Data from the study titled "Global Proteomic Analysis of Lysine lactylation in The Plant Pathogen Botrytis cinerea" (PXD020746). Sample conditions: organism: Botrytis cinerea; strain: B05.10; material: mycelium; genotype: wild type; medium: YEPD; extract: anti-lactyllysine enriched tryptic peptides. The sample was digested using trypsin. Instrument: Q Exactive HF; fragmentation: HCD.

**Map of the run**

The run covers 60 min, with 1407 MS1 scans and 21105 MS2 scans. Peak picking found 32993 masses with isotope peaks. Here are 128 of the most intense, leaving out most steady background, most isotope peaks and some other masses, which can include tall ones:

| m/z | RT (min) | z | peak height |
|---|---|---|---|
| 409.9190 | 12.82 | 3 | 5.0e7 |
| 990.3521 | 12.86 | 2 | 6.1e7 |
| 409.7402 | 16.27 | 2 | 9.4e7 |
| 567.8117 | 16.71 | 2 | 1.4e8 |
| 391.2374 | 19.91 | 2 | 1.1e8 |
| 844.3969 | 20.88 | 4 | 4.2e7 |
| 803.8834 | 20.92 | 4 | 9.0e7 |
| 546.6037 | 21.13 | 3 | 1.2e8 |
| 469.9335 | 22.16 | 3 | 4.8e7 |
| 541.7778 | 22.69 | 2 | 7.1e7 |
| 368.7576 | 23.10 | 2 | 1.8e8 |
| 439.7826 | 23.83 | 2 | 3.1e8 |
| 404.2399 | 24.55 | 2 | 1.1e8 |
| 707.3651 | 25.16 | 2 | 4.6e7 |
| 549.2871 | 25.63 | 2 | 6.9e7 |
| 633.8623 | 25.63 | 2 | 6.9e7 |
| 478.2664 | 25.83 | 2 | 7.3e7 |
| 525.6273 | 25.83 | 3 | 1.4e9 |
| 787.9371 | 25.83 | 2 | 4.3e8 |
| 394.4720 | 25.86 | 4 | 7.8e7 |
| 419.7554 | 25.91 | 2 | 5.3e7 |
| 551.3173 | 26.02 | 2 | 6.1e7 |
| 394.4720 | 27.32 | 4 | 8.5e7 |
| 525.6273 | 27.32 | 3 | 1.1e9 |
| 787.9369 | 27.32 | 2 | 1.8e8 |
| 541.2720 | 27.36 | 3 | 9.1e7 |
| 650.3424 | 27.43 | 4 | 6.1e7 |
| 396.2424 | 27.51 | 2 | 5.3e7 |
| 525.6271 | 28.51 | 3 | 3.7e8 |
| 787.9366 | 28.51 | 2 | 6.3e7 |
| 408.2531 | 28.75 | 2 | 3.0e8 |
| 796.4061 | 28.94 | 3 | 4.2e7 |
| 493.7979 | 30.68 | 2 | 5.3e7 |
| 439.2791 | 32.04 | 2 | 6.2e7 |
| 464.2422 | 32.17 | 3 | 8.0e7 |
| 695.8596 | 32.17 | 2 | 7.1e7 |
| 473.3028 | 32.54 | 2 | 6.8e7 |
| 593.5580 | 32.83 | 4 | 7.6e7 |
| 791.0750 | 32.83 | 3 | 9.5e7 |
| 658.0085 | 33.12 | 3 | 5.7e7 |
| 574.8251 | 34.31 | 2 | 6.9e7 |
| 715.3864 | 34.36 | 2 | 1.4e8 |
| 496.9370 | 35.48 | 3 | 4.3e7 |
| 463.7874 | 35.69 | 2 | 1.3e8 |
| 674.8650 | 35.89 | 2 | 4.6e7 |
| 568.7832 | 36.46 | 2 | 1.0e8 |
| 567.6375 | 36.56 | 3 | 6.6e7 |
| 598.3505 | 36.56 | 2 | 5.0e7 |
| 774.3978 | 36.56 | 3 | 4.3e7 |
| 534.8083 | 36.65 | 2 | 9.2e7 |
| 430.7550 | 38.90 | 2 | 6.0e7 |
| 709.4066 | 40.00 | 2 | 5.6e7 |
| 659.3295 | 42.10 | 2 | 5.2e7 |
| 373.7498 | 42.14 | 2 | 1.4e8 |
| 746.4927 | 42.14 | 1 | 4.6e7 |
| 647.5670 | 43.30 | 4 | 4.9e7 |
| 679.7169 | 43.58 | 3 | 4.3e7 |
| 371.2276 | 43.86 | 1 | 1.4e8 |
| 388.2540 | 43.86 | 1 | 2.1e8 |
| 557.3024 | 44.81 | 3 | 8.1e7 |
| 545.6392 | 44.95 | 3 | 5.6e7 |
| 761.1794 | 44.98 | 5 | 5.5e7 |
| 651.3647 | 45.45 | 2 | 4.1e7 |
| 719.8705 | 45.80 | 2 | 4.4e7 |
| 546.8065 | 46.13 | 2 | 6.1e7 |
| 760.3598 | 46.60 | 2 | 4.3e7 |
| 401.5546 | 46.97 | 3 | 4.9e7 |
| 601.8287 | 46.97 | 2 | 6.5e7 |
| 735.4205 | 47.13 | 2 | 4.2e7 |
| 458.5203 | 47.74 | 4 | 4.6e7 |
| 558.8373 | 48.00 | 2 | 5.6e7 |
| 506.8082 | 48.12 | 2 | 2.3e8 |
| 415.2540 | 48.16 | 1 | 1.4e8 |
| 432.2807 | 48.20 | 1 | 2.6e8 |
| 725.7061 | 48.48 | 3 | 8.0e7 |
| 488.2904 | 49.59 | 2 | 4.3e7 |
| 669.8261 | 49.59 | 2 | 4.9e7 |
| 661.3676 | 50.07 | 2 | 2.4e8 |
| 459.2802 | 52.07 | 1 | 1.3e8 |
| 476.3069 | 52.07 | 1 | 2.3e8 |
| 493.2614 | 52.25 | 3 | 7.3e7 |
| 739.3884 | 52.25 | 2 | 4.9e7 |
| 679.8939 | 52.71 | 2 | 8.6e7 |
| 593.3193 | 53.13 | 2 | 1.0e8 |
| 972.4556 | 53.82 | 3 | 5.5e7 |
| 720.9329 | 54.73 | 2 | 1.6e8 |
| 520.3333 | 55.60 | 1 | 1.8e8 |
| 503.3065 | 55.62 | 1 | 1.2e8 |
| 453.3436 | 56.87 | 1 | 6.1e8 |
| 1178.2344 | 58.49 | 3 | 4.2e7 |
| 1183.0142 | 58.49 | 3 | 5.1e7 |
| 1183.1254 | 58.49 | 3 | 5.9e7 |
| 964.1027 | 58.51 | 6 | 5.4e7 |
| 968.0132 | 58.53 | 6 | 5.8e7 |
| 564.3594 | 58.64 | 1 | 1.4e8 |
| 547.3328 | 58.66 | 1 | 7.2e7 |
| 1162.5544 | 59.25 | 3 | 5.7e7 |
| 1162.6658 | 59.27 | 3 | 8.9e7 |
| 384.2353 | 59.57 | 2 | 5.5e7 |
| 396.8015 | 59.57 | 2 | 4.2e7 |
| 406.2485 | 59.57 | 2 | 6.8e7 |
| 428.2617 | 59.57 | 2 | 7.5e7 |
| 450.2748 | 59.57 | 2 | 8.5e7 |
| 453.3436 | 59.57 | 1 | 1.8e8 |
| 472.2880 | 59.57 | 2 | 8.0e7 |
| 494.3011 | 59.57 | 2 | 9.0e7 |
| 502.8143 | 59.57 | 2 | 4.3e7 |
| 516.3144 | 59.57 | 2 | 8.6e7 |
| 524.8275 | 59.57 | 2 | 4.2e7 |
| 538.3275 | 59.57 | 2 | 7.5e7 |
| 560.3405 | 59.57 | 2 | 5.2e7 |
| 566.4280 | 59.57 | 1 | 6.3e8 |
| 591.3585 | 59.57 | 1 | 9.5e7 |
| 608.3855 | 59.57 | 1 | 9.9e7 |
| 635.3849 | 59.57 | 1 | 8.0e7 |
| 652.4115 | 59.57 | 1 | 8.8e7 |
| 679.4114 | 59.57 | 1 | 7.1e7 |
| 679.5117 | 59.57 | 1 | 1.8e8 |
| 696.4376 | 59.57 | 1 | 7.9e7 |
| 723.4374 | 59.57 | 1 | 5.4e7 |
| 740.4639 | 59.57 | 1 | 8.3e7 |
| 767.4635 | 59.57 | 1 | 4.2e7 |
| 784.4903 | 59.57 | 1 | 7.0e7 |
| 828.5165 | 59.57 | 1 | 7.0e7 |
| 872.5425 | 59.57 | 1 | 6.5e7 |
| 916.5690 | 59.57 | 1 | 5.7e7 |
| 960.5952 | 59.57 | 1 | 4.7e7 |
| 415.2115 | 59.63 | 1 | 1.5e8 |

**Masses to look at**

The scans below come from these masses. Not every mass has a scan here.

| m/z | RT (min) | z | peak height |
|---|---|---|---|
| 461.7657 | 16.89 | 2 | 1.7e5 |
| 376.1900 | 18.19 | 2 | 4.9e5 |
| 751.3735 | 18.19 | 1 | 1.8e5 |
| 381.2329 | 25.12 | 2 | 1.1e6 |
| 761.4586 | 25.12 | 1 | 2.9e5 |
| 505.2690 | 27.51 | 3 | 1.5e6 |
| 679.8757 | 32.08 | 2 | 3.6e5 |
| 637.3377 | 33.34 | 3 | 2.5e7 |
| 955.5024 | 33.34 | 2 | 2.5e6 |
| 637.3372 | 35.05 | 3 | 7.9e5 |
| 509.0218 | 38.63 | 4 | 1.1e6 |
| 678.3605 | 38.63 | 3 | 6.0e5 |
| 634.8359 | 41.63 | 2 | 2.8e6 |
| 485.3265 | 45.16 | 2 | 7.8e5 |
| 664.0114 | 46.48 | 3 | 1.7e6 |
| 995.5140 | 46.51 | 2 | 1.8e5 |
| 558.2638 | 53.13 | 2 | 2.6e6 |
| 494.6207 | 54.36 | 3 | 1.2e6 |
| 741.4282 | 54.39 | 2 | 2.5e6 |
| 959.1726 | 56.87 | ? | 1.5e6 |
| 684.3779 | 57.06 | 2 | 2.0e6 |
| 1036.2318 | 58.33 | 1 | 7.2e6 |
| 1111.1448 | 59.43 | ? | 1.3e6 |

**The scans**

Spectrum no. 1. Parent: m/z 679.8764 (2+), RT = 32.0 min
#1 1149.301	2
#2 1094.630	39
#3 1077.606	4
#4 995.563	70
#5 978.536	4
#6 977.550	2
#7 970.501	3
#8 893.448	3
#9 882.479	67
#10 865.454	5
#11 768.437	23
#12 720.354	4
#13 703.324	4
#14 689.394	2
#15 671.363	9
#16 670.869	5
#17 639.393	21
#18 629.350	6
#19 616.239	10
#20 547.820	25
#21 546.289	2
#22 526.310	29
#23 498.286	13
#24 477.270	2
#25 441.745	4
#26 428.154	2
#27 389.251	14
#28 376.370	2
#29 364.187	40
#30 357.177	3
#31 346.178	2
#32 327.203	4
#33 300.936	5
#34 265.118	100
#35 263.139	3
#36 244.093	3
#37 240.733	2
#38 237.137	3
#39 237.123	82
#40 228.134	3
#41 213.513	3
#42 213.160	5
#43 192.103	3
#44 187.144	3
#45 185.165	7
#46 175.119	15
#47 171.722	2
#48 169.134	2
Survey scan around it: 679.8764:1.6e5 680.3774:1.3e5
Assignments: y1 = 175.119 | internal VL-CO = 185.165 | internal VL = 213.160 | internal LN = 228.134 | a2 = 237.123 | internal NE = 244.093 | internal YV = 263.139 | b2 = 265.118 | internal VLN = 327.203 | b3-H2O = 346.178 | internal LNE = 357.177 | b3 = 364.187 | y2 = 389.251 | y6^2 = 441.745 | b4 = 477.270 | y7^2 = 498.286 | y3 = 526.310 | y8^2 = 547.820 | y9^2 = 629.350 | y4 = 639.393 | prec-H2O^2 = 670.869 | prec-NH3^2 = 671.363 | b6-NH3 = 703.324 | b6 = 720.354 | y5 = 768.437 | y6-NH3 = 865.454 | y6 = 882.479 | b8 = 970.501 | y7-H2O = 977.550 | y7-NH3 = 978.536 | y7 = 995.563 | y8-NH3 = 1077.606 | y8 = 1094.630
Putative peptide: TYVLNELHK[+86.0368]R
Confidence: high

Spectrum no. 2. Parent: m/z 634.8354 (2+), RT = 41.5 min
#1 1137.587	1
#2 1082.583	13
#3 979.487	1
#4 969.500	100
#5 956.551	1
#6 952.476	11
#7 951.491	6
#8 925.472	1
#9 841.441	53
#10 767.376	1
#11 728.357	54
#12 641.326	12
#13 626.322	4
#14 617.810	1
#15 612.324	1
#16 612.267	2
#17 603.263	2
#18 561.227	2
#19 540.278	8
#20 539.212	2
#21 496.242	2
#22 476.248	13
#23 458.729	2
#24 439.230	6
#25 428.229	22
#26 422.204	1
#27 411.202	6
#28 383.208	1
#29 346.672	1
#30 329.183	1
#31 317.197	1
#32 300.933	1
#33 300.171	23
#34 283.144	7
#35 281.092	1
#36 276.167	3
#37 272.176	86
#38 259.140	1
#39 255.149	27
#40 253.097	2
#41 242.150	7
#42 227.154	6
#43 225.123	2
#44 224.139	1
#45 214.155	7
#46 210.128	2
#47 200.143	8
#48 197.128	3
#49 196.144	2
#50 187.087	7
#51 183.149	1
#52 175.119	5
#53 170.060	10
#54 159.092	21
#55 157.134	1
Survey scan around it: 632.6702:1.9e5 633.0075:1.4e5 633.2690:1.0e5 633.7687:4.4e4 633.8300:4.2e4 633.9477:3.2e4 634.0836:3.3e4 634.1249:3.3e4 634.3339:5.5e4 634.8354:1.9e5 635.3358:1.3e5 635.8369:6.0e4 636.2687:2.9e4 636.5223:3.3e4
Assignments: imm. W = 159.092 | y1 = 175.119 | internal IQ-CO = 214.155 | internal IQ = 242.150 | y2-NH3 = 259.140 | a2 = 272.176 | y2 = 276.167 | b2 = 300.171 | internal QIS = 329.183 | b3-NH3 = 411.202 | y3-NH3 = 422.204 | b3 = 428.229 | y3 = 439.230 | y8-H2O^2 = 476.248 | y4 = 540.278 | prec-NH3^2 = 626.322 | y5 = 641.326 | y6 = 728.357 | y7 = 841.441 | y8-H2O = 951.491 | y8-NH3 = 952.476 | y8 = 969.500 | y9 = 1082.583
Putative peptide: WIQISTTYTR
Confidence: very high

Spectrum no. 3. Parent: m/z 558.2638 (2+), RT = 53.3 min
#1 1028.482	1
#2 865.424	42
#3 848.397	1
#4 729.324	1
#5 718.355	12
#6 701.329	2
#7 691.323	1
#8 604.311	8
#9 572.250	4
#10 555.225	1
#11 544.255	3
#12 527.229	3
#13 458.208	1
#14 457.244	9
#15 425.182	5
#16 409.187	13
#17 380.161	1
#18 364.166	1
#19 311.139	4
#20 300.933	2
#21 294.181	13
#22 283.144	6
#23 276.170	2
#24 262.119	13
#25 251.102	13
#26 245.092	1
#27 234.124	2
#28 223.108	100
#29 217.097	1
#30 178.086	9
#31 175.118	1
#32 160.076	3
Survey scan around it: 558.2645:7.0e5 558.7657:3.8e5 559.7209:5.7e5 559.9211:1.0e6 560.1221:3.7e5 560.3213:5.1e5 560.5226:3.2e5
Assignments: a2 = 223.108 | internal FN-CO = 234.124 | b2 = 251.102 | internal FN = 262.119 | y2-H2O = 276.170 | internal YF-CO = 283.144 | y2 = 294.181 | internal YF = 311.139 | b3-H2O = 380.161 | internal FNF = 409.187 | internal YFN = 425.182 | y3 = 457.244 | internal FYF = 458.208 | internal YFNF = 572.250 | y4 = 604.311 | y5-NH3 = 701.329 | y5 = 718.355 | y6-NH3 = 848.397 | y6 = 865.424 | y7 = 1028.482
Putative peptide: SYFNFYFK
Confidence: very high

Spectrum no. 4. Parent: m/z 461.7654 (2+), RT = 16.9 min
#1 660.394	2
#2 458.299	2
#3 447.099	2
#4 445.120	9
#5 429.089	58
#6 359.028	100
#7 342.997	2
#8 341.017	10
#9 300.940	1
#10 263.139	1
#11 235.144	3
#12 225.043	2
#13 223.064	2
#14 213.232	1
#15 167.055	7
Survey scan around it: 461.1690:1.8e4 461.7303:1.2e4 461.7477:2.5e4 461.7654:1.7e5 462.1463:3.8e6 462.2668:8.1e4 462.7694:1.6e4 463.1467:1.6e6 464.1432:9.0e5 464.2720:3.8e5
Assignments: a2 = 235.144 | b2 = 263.139 | y3 = 458.299 | y5 = 660.394
Putative peptide: VYTTPK[+86.0368]K
Confidence: very low

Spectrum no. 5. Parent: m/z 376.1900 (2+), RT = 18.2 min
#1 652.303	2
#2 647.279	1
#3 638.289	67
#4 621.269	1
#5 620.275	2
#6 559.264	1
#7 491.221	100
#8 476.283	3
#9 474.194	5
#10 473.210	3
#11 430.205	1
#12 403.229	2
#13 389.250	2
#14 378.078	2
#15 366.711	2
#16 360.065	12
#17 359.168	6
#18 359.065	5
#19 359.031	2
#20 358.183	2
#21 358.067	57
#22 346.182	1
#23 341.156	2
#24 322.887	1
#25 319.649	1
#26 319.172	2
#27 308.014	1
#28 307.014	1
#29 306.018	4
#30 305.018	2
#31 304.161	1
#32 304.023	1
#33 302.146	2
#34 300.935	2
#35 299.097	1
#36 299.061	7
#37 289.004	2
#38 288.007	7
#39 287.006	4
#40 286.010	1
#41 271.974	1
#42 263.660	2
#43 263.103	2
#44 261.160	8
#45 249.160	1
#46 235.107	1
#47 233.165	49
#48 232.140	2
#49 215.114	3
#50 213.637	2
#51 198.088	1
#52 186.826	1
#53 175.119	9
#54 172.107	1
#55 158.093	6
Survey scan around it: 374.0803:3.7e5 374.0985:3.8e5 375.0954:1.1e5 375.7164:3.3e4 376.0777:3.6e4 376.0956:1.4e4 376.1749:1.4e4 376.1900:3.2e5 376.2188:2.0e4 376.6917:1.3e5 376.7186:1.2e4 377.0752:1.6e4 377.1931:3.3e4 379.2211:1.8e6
Assignments: y1-NH3 = 158.093 | y1 = 175.119 | y2-NH3 = 215.114 | y2 = 232.140 | a2 = 233.165 | internal FD-CO = 235.107 | b2 = 261.160 | internal FD = 263.103 | y3-NH3 = 302.146 | y3 = 319.172 | y6^2 = 319.649 | y4-H2O = 358.183 | y4-NH3 = 359.168 | y5-H2O = 473.210 | y5-NH3 = 474.194 | y5 = 491.221 | y6-H2O = 620.275 | y6-NH3 = 621.269 | y6 = 638.289
Putative peptide: IFDGSGR
Confidence: high

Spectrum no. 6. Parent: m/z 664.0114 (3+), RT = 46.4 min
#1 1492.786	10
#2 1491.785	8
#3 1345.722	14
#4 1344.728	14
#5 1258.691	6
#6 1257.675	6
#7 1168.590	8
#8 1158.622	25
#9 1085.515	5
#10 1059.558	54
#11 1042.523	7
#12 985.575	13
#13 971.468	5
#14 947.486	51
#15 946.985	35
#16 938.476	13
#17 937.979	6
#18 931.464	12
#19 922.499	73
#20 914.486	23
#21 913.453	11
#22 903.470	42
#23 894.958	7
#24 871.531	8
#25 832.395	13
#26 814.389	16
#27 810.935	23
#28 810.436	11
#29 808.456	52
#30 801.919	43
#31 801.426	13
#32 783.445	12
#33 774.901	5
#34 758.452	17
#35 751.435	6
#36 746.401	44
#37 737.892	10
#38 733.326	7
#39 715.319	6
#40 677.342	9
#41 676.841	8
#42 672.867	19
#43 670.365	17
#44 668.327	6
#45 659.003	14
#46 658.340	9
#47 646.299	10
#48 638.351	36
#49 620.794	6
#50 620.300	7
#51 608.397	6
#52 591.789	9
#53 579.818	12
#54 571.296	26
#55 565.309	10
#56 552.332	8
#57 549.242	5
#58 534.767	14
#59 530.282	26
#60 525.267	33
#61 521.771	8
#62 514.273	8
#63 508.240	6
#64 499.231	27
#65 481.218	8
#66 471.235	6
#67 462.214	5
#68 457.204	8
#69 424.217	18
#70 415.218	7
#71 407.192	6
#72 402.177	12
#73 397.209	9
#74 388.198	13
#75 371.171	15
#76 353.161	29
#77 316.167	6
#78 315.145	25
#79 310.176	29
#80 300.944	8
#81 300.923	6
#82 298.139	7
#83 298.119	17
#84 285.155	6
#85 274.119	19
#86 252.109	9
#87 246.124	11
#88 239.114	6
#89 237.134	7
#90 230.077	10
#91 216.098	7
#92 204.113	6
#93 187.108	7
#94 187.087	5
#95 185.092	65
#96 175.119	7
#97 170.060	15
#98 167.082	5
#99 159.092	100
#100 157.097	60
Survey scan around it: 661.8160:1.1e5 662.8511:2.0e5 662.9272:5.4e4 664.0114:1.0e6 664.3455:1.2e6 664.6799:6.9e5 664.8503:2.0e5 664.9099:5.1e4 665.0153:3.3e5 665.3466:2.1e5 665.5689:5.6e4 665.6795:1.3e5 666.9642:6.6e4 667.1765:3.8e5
Assignments: a2 = 157.097 | imm. W = 159.092 | b2-H2O = 167.082 | b2 = 185.092 | internal SV = 187.108 | internal TN = 216.098 | internal VH = 237.134 | internal SW-CO = 246.124 | internal HN = 252.109 | internal SW = 274.119 | internal NGI = 285.155 | y2 = 310.176 | internal WQ = 315.145 | b3-H2O = 353.161 | b3 = 371.171 | internal SWQ = 402.177 | y3-NH3 = 407.192 | y3 = 424.217 | internal WQF = 462.214 | a4 = 471.235 | b4-H2O = 481.218 | b4 = 499.231 | y4-NH3 = 508.240 | y9-NH3^2 = 521.771 | y4 = 525.267 | y9^2 = 530.282 | b9^2 = 534.767 | internal SWQF = 549.242 | y10^2 = 579.818 | b10^2 = 591.789 | b11^2 = 620.300 | y5 = 638.351 | b5 = 646.299 | prec-NH3^3 = 658.340 | b12-NH3^2 = 668.327 | y12^2 = 672.867 | b12^2 = 676.841 | b12^2 M+1 = 677.342 | b6-H2O = 715.319 | b6 = 733.326 | y13-NH3^2 = 737.892 | y13^2 = 746.401 | y6 = 751.435 | b14-H2O^2 = 774.901 | y14-H2O^2 = 801.426 | y14-NH3^2 = 801.919 | y7 = 808.456 | y14^2 = 810.436 | b7-H2O = 814.389 | b7 = 832.395 | y15-NH3^2 = 894.958 | y15^2 = 903.470 | b8-H2O = 913.453 | y8 = 922.499 | b8 = 931.464 | y16-H2O^2 = 937.979 | y16-NH3^2 = 938.476 | y16^2 = 946.985 | y16^2 M+1 = 947.486 | y9-NH3 = 1042.523 | y9 = 1059.558 | y10 = 1158.622 | y12 = 1344.728 | y12 M+1 = 1345.722 | y13 = 1491.785 | y13 M+1 = 1492.786
Putative peptide: PSWQFSVVHNGIITNYK
Confidence: very high

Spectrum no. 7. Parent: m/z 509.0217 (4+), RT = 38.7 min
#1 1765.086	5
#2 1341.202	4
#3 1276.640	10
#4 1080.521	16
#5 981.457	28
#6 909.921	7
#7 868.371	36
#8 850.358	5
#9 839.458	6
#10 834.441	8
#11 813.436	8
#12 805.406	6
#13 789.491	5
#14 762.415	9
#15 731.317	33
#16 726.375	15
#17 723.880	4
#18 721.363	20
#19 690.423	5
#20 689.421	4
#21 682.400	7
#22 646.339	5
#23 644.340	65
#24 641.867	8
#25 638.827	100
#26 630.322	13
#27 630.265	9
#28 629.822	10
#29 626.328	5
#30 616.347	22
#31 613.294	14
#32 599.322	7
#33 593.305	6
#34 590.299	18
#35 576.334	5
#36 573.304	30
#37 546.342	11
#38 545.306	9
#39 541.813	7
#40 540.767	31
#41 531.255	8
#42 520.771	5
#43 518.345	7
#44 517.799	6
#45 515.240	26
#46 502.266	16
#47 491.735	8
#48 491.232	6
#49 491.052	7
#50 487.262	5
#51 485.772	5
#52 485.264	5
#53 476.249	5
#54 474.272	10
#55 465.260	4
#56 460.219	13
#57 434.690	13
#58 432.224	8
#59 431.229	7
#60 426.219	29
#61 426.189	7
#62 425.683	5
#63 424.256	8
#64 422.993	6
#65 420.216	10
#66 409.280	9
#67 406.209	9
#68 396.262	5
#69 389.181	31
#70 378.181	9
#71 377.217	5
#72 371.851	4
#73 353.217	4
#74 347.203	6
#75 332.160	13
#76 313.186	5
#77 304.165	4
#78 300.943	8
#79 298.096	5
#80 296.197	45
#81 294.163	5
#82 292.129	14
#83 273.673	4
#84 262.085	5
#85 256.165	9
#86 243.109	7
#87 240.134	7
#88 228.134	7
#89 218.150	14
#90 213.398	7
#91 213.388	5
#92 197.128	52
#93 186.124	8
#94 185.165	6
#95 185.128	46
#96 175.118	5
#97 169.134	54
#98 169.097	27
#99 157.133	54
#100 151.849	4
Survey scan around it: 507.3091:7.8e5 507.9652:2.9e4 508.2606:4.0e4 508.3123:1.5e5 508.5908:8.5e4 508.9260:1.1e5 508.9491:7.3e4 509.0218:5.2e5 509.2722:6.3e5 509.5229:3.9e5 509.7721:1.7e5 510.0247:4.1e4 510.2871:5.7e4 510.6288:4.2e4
Assignments: a2 = 157.133 | internal AP = 169.097 | internal PV-CO = 169.134 | b2 = 185.128 | internal PV = 197.128 | y2 = 218.150 | internal APA = 240.134 | b3 = 256.165 | internal AYG = 292.129 | internal PVV = 296.197 | internal HC[+57.0215] = 298.096 | internal PAY = 332.160 | b4 = 353.217 | y3 = 378.181 | internal PAYG = 389.181 | a5 = 396.262 | internal IPVV = 409.280 | b5 = 424.256 | y7-H2O^2 = 425.683 | y11^3 = 426.219 | internal YGIP = 431.229 | y7^2 = 434.690 | y8^2 = 491.232 | internal PAYGI = 502.266 | y4 = 515.240 | y9^2 = 540.767 | internal PVVLH = 546.342 | y10^2 = 590.299 | y16^3 = 593.305 | internal PAYGIP = 599.322 | a7 = 616.347 | b7-H2O = 626.328 | y11-H2O^2 = 629.822 | y5 = 630.265 | y11-H2O^2 M+1 = 630.322 | y11^2 = 638.827 | b7 = 644.340 | y13^2 = 723.880 | y6 = 731.317 | y14^2 = 805.406 | y7-H2O = 850.358 | y7 = 868.371 | y8 = 981.457 | y9 = 1080.521 | y11 = 1276.640
Putative peptide: ALAPAYGIPVVLHTDHC[+57.0215]AK
Confidence: very high

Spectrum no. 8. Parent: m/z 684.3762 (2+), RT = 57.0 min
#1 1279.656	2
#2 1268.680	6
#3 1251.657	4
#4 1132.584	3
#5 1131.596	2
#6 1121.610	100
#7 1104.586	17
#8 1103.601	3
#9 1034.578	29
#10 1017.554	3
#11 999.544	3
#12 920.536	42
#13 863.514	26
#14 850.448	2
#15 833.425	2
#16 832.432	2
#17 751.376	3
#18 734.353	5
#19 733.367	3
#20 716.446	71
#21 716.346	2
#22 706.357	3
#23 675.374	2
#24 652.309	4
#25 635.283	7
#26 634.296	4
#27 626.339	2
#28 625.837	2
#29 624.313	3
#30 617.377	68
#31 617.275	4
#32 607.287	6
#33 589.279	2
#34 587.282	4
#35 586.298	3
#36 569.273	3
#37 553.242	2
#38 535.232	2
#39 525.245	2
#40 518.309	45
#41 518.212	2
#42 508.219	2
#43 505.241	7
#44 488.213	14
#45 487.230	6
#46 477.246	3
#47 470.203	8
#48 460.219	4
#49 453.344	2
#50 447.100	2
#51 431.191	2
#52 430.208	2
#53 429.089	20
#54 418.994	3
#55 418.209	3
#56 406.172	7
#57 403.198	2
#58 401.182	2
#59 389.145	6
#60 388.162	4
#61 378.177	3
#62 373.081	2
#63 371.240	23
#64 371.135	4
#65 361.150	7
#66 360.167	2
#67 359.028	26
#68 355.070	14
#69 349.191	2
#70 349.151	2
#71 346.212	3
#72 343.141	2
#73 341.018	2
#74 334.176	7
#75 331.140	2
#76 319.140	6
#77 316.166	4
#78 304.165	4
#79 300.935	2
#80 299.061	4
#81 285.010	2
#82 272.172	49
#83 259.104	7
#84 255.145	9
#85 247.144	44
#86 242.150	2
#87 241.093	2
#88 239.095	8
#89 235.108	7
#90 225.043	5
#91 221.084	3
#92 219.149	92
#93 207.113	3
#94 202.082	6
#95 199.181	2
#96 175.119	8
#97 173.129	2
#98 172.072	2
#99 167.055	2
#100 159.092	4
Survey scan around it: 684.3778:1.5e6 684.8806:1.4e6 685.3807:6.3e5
Assignments: internal NG = 172.072 | y1 = 175.119 | internal SN = 202.082 | internal FS-CO = 207.113 | a2 = 219.149 | internal FS = 235.108 | internal SNG-H2O = 241.093 | b2 = 247.144 | y2-NH3 = 255.145 | internal SNG = 259.104 | y2 = 272.172 | internal GFV = 304.165 | b3-H2O = 316.166 | internal NGF = 319.140 | internal FSN-H2O = 331.140 | b3 = 334.176 | internal FVV = 346.212 | internal FSN = 349.151 | y3 = 371.240 | internal FSNG = 406.172 | internal NGFV = 418.209 | b4-H2O = 430.208 | b4-NH3 = 431.191 | a5 = 477.246 | b5-H2O = 487.230 | b5-NH3 = 488.213 | b5 = 505.241 | y4 = 518.309 | y5 = 617.377 | a6 = 624.313 | y11-H2O^2 = 625.837 | y11-H2O^2 M+1 = 626.339 | b6-H2O = 634.296 | b6-NH3 = 635.283 | b6 = 652.309 | prec-H2O^2 = 675.374 | y6 = 716.446 | b7-H2O = 733.367 | b7-NH3 = 734.353 | b7 = 751.376 | b8-H2O = 832.432 | b8-NH3 = 833.425 | b8 = 850.448 | y7 = 863.514 | y8 = 920.536 | y9-NH3 = 1017.554 | y9 = 1034.578 | y10-H2O = 1103.601 | y10-NH3 = 1104.586 | y10 = 1121.610 | y11-NH3 = 1251.657 | y11 = 1268.680
Putative peptide: VFSNGFVVFVPR
Confidence: very high

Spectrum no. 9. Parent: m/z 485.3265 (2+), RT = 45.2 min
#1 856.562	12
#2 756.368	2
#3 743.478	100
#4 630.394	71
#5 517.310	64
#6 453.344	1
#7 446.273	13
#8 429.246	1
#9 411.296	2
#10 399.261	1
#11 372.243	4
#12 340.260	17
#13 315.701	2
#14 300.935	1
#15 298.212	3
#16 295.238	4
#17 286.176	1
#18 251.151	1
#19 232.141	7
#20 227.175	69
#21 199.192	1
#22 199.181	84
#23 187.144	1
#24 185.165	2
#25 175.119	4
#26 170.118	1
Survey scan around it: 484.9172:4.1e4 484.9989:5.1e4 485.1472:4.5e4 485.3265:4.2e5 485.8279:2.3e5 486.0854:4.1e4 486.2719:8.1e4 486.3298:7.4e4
Assignments: y1 = 175.119 | a2 = 199.181 | b2 = 227.175 | y2 = 232.141 | internal AK[+86.0368] = 286.176 | internal LLA = 298.212 | y5^2 = 315.701 | b3 = 340.260 | y6^2 = 372.243 | internal LAK[+86.0368] = 399.261 | internal LLLA = 411.296 | y3-NH3 = 429.246 | y3 = 446.273 | b4 = 453.344 | y4 = 517.310 | y5 = 630.394 | y6 = 743.478 | y7 = 856.562
Putative peptide: LLLLAK[+86.0368]GR
Confidence: high

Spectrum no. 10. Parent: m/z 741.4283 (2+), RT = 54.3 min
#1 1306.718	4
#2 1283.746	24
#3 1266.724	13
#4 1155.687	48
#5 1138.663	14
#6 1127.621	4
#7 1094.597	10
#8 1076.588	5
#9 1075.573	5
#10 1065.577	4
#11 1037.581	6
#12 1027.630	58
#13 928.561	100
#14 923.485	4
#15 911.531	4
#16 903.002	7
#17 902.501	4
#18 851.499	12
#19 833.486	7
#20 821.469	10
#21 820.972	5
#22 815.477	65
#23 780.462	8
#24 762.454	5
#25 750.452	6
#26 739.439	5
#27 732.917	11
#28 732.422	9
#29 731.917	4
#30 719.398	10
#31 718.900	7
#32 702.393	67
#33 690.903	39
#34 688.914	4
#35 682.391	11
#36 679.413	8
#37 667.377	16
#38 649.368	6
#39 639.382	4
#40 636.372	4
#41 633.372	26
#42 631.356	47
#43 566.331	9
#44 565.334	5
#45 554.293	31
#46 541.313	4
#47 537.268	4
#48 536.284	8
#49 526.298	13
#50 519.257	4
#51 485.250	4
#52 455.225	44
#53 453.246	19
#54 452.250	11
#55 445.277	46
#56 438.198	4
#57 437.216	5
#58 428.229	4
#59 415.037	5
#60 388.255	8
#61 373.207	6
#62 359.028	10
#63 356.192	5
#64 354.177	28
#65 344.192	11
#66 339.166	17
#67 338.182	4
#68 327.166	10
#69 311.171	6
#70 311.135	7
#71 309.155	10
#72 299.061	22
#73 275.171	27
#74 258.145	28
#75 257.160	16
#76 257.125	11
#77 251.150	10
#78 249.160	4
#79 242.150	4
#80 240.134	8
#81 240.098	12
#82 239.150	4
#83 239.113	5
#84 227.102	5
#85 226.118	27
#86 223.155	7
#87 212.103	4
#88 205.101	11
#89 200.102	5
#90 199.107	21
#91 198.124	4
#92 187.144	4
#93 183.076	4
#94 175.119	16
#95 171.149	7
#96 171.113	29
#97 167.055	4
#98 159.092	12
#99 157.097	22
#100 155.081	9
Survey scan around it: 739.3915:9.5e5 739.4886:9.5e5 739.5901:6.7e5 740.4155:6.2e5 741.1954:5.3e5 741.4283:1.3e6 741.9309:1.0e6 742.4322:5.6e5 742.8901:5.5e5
Assignments: imm. W = 159.092 | a2 = 171.113 | internal PQ-CO = 198.124 | b2 = 199.107 | internal PQ = 226.118 | internal IQ = 242.150 | internal QQ = 257.125 | y2-H2O = 257.160 | y2-NH3 = 258.145 | y2 = 275.171 | b3-H2O = 309.155 | b3 = 327.166 | internal PQQ = 354.177 | internal QQV = 356.192 | y3 = 388.255 | internal LAWG = 428.229 | b4-H2O = 437.216 | b4-NH3 = 438.198 | y4 = 445.277 | internal PQQV = 453.246 | b4 = 455.225 | internal WGIQ = 485.250 | a5 = 526.298 | b5-H2O = 536.284 | b5-NH3 = 537.268 | b5 = 554.293 | internal PQQVL = 566.331 | y5 = 631.356 | a6 = 639.382 | b6-H2O = 649.368 | b6 = 667.377 | internal PQQVLL = 679.413 | y12-NH3^2 = 682.391 | y12^2 = 690.903 | y6 = 702.393 | prec-H2O^2 = 732.422 | prec-NH3^2 = 732.917 | b7-H2O = 762.454 | b7 = 780.462 | y7 = 815.477 | b8-H2O = 833.486 | b8 = 851.499 | y8-NH3 = 911.531 | y8 = 928.561 | y9 = 1027.630 | b9 = 1037.581 | b10-H2O = 1076.588 | b10 = 1094.597 | y10-NH3 = 1138.663 | y10 = 1155.687 | y11-NH3 = 1266.724 | y11 = 1283.746
Putative peptide: TPQQVLLAWGIQK
Confidence: very high

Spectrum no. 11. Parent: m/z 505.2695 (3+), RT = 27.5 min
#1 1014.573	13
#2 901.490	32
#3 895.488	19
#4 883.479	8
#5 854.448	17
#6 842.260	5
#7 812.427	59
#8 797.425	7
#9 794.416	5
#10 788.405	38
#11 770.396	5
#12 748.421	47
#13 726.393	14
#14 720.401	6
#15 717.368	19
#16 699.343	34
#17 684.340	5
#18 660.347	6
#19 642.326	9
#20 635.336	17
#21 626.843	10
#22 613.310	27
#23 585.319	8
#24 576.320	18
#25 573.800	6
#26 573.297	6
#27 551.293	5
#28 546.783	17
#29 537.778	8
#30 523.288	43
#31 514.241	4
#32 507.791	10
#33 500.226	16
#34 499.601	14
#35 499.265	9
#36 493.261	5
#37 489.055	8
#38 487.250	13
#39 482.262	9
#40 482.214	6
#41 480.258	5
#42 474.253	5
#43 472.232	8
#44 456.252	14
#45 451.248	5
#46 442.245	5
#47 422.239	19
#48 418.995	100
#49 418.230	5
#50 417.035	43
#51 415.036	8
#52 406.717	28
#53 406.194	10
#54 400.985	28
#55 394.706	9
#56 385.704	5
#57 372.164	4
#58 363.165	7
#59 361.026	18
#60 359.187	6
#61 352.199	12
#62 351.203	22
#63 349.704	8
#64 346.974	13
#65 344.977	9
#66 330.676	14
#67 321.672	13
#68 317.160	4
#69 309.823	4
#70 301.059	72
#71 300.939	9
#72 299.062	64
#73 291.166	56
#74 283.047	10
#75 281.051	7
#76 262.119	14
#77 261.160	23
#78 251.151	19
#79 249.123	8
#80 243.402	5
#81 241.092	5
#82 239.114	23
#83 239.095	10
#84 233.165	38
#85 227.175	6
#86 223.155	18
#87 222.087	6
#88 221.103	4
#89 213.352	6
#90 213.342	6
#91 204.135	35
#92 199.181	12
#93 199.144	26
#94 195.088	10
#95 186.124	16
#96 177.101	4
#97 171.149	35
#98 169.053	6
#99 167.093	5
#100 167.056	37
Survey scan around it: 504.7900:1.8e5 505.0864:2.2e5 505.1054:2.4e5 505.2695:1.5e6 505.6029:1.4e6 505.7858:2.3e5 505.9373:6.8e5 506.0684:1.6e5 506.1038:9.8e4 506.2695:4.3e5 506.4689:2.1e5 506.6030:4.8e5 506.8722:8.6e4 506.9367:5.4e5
Assignments: y2-H2O = 186.124 | y2 = 204.135 | b3 = 262.119 | y6-H2O^2 = 321.672 | y6^2 = 330.676 | y3 = 351.203 | internal THI = 352.199 | y7^2 = 359.187 | b4 = 363.165 | y8-H2O^2 = 385.704 | y8^2 = 394.706 | y12^3 = 418.230 | y4 = 422.239 | y9-H2O^2 = 442.245 | y9^2 = 451.248 | a5 = 472.232 | b5-H2O = 482.214 | b10-H2O^2 = 487.250 | prec-H2O^3 = 499.265 | prec-H2O^3 M+1 = 499.601 | b5 = 500.226 | y10^2 = 507.791 | y5 = 523.288 | b11-H2O^2 = 537.778 | b11^2 = 546.783 | b12-H2O^2 = 573.297 | b12-H2O^2 M+1 = 573.800 | y11^2 = 576.320 | b6 = 613.310 | y12^2 = 626.843 | y6 = 660.347 | b14^2 = 684.340 | y7 = 717.368 | b7 = 726.393 | y8-H2O = 770.396 | y8 = 788.405 | b8 = 797.425 | b9 = 854.448 | y9-H2O = 883.479 | y9 = 901.490 | y10 = 1014.573
Putative peptide: GGFTHIIAGHTAFGK
Confidence: very high

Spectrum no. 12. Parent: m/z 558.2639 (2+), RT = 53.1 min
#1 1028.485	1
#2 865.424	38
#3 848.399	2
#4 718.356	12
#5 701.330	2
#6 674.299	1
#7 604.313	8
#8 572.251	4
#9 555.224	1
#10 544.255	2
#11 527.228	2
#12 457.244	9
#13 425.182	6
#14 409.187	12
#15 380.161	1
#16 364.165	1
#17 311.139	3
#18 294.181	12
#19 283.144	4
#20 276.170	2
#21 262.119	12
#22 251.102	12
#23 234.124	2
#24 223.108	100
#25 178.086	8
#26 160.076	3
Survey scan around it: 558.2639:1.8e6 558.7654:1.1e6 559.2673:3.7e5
The same precursor as scan 3 and at about the same time. Shared peaks include that scan's b2, y2, y3, y4, y5, y6 and y7.
Assignments: a2 = 223.108 | internal FN-CO = 234.124 | b2 = 251.102 | internal FN = 262.119 | y2-H2O = 276.170 | internal YF-CO = 283.144 | y2 = 294.181 | internal YF = 311.139 | b3-H2O = 380.161 | internal FNF = 409.187 | internal YFN = 425.182 | y3 = 457.244 | internal YFNF = 572.251 | y4 = 604.313 | y5-NH3 = 701.330 | y5 = 718.356 | y6-NH3 = 848.399 | y6 = 865.424 | y7 = 1028.485
Putative peptide: SYFNFYFK
Confidence: very high

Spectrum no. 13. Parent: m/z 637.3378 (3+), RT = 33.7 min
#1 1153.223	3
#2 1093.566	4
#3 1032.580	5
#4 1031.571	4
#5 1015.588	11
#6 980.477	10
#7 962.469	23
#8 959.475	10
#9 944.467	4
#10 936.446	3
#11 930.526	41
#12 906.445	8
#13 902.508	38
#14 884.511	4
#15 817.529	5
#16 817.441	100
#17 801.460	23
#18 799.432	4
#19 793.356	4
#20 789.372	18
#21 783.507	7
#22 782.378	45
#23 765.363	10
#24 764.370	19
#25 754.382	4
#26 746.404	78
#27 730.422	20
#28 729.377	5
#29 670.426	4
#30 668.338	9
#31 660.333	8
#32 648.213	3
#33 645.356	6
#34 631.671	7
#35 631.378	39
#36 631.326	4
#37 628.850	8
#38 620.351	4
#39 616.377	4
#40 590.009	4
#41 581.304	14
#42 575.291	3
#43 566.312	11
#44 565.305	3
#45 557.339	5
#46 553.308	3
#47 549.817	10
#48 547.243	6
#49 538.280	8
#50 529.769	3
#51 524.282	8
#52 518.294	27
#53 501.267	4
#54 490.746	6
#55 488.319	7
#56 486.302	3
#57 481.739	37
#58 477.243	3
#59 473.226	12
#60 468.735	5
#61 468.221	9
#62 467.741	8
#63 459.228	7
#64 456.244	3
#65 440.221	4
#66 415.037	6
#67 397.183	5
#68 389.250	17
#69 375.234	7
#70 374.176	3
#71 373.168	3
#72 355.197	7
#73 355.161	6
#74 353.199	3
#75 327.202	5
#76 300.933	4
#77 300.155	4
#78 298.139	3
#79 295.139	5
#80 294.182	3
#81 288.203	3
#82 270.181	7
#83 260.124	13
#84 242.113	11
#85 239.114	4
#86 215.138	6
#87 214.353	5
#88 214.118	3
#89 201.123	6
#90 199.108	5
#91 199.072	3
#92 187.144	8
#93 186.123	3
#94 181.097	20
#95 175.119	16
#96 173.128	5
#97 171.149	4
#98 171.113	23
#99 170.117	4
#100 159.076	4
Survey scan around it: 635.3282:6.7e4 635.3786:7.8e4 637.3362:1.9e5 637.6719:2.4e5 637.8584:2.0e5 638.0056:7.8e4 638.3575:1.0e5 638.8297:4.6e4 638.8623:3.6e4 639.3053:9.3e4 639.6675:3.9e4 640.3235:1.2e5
Assignments: b2 = 159.076 | internal PT-CO = 171.113 | internal IS-CO = 173.128 | y1 = 175.119 | internal PT-H2O = 181.097 | internal TL-CO = 187.144 | internal PT = 199.108 | internal IS = 201.123 | internal TL = 215.138 | internal TH = 239.114 | b3-H2O = 242.113 | b3 = 260.124 | internal LAD = 300.155 | y2 = 389.250 | b4 = 397.183 | b9^2 = 440.221 | b5 = 468.221 | b10-H2O^2 = 481.739 | b10^2 = 490.746 | y3-NH3 = 501.267 | y3 = 518.294 | b11-H2O^2 = 538.280 | a6 = 553.308 | b6 = 581.304 | y4 = 631.378 | b7 = 668.338 | y5-NH3 = 729.377 | y5 = 746.404 | a8 = 754.382 | b8-H2O = 764.370 | b8 = 782.378 | y6-H2O = 799.432 | y6 = 817.441 | y7 = 930.526 | b10-H2O = 962.469 | b10 = 980.477 | y8 = 1031.571 | y8 M+1 = 1032.580 | b11 = 1093.566
Putative peptide: ASTHAISNPTLADIEK[+86.0368]R
Confidence: high

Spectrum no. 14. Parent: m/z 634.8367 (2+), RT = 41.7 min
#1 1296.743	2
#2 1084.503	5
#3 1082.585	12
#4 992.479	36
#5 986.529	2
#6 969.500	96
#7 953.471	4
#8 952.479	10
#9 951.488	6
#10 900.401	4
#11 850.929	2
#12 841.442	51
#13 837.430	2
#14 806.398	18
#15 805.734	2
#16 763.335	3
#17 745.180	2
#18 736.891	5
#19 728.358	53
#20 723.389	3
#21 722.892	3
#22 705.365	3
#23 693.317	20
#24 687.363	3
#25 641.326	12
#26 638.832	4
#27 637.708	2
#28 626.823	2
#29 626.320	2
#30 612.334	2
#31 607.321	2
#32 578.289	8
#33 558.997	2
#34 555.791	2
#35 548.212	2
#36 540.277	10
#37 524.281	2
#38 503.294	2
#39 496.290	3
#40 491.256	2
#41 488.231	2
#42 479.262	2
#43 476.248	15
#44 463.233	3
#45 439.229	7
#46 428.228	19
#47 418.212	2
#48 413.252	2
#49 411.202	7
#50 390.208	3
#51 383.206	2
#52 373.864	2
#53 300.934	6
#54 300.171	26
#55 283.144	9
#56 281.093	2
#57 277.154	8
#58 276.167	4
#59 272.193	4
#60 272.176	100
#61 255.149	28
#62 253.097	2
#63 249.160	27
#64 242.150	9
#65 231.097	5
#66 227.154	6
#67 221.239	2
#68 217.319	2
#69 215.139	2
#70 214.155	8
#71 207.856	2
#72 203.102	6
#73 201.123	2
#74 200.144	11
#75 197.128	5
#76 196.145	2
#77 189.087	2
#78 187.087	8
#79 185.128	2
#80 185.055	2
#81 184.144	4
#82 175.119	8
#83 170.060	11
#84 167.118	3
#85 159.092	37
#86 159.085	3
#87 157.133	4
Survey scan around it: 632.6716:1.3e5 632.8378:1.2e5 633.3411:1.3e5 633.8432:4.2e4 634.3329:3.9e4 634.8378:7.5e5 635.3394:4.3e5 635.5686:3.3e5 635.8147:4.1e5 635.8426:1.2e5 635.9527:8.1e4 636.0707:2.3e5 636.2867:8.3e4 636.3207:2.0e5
The same precursor as scan 2 and at about the same time. Shared peaks include scan 2's y2, y3, y4, y5, y6, y7, y8 and y9.
Assignments: imm. W = 159.092 | y1 = 175.119 | internal ST = 189.087 | internal IS = 201.123 | internal TT = 203.102 | internal IQ-CO = 214.155 | internal IQ = 242.150 | a2 = 272.176 | y2 = 276.167 | b2 = 300.171 | b3-NH3 = 411.202 | b3 = 428.228 | y3 = 439.229 | y8-H2O^2 = 476.248 | y4 = 540.277 | prec-NH3^2 = 626.320 | prec-NH3^2 M+1 = 626.823 | y5 = 641.326 | y6 = 728.358 | y7 = 841.442 | y8-H2O = 951.488 | y8-NH3 = 952.479 | y8 = 969.500 | y9 = 1082.585
Putative peptide: WIQISTTYTR
Confidence: very high

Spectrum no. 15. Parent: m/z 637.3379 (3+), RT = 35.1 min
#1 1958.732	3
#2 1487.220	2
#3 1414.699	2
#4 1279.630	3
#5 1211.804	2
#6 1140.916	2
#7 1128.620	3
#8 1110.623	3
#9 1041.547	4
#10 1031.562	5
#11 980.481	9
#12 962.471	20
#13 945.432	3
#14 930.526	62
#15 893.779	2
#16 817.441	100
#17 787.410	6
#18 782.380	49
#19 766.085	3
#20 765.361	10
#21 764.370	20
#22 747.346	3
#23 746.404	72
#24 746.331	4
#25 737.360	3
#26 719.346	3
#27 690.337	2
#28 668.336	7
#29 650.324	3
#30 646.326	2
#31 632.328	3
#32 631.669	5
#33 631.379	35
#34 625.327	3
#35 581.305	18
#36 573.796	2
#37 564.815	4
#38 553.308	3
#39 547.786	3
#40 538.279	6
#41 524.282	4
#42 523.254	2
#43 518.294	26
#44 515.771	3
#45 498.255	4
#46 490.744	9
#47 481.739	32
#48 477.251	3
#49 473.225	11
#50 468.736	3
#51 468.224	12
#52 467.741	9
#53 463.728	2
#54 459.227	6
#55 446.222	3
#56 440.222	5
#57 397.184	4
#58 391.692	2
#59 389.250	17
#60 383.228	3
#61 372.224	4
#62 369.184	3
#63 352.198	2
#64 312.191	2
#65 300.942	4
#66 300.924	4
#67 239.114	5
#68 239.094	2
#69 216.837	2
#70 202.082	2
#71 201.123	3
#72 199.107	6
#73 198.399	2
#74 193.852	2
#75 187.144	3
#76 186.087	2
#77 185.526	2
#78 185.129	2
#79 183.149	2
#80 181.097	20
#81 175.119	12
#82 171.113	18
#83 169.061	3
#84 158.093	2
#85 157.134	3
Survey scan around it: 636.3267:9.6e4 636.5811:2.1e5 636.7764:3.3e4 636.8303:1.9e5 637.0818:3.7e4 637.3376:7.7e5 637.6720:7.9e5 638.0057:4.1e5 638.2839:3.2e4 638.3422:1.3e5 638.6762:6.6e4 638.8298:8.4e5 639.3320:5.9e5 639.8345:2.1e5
Same precursor as scan 13. Recurring here: that scan's b10^2, y1, y2, y3, y4, y5, y6 and y7.
Assignments: internal AI-CO = 157.134 | y1-NH3 = 158.093 | internal PT-CO = 171.113 | y1 = 175.119 | internal PT-H2O = 181.097 | internal AI = 185.129 | internal PT = 199.107 | internal IS = 201.123 | internal SN = 202.082 | internal TH = 239.114 | internal PTL = 312.191 | y2-NH3 = 372.224 | internal PTLA = 383.228 | y2 = 389.250 | b8^2 = 391.692 | b4 = 397.184 | b9^2 = 440.222 | b5 = 468.224 | b10-H2O^2 = 481.739 | b10^2 = 490.744 | internal PTLAD = 498.255 | y3 = 518.294 | b11-H2O^2 = 538.279 | a6 = 553.308 | y9^2 = 564.815 | b12-H2O^2 = 573.796 | b6 = 581.305 | y4 = 631.379 | prec-NH3^3 = 631.669 | b7-H2O = 650.324 | b7 = 668.336 | y5 = 746.404 | b8-H2O = 764.370 | b8 = 782.380 | y6 = 817.441 | y7 = 930.526 | b10-H2O = 962.471 | b10 = 980.481 | y9-H2O = 1110.623 | y9 = 1128.620 | b13 = 1279.630
Putative peptide: ASTHAISNPTLADIEK[+86.0368]R
Confidence: high

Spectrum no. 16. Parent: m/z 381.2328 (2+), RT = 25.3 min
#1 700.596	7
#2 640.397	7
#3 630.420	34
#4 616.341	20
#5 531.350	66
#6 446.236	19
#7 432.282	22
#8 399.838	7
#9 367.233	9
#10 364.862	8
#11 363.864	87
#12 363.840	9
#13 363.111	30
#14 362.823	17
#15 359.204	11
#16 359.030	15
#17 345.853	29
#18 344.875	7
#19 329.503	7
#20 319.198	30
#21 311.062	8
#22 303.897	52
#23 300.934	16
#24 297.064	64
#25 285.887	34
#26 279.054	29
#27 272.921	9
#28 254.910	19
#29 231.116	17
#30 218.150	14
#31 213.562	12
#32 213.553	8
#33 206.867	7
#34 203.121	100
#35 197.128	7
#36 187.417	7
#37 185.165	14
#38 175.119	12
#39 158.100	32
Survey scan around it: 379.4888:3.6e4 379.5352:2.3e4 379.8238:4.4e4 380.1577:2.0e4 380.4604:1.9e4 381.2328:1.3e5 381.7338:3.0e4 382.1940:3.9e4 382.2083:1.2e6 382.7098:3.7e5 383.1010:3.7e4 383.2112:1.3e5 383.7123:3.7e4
Assignments: a2 = 203.121 | y2 = 218.150 | b2 = 231.116 | y3 = 319.198 | y4 = 432.282 | y5 = 531.350 | y6 = 630.420
Putative peptide: MVVLTAK
Confidence: very high

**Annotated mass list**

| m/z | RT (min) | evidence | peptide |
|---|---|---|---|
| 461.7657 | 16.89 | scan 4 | VYTTPK[+86.0368]K (only a guess) |
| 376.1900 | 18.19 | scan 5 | IFDGSGR |
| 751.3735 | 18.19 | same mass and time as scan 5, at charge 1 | IFDGSGR |
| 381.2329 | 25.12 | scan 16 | MVVLTAK |
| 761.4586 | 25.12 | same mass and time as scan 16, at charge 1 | MVVLTAK |
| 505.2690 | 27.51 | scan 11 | GGFTHIIAGHTAFGK |
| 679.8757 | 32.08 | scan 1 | TYVLNELHK[+86.0368]R |
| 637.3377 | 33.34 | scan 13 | ASTHAISNPTLADIEK[+86.0368]R |
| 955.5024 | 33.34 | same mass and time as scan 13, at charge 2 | ASTHAISNPTLADIEK[+86.0368]R |
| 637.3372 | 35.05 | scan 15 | ASTHAISNPTLADIEK[+86.0368]R |
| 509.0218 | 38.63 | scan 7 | ALAPAYGIPVVLHTDHC[+57.0215]AK |
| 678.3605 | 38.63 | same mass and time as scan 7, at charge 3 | ALAPAYGIPVVLHTDHC[+57.0215]AK |
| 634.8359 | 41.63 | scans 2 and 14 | WIQISTTYTR |
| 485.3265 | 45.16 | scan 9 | LLLLAK[+86.0368]GR |
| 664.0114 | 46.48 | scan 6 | PSWQFSVVHNGIITNYK |
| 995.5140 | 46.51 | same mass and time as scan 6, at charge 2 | PSWQFSVVHNGIITNYK |
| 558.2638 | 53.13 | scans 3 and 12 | SYFNFYFK |
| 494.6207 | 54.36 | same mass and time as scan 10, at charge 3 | TPQQVLLAWGIQK |
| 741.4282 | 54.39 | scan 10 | TPQQVLLAWGIQK |
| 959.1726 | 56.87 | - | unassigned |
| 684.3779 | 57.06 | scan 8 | VFSNGFVVFVPR |
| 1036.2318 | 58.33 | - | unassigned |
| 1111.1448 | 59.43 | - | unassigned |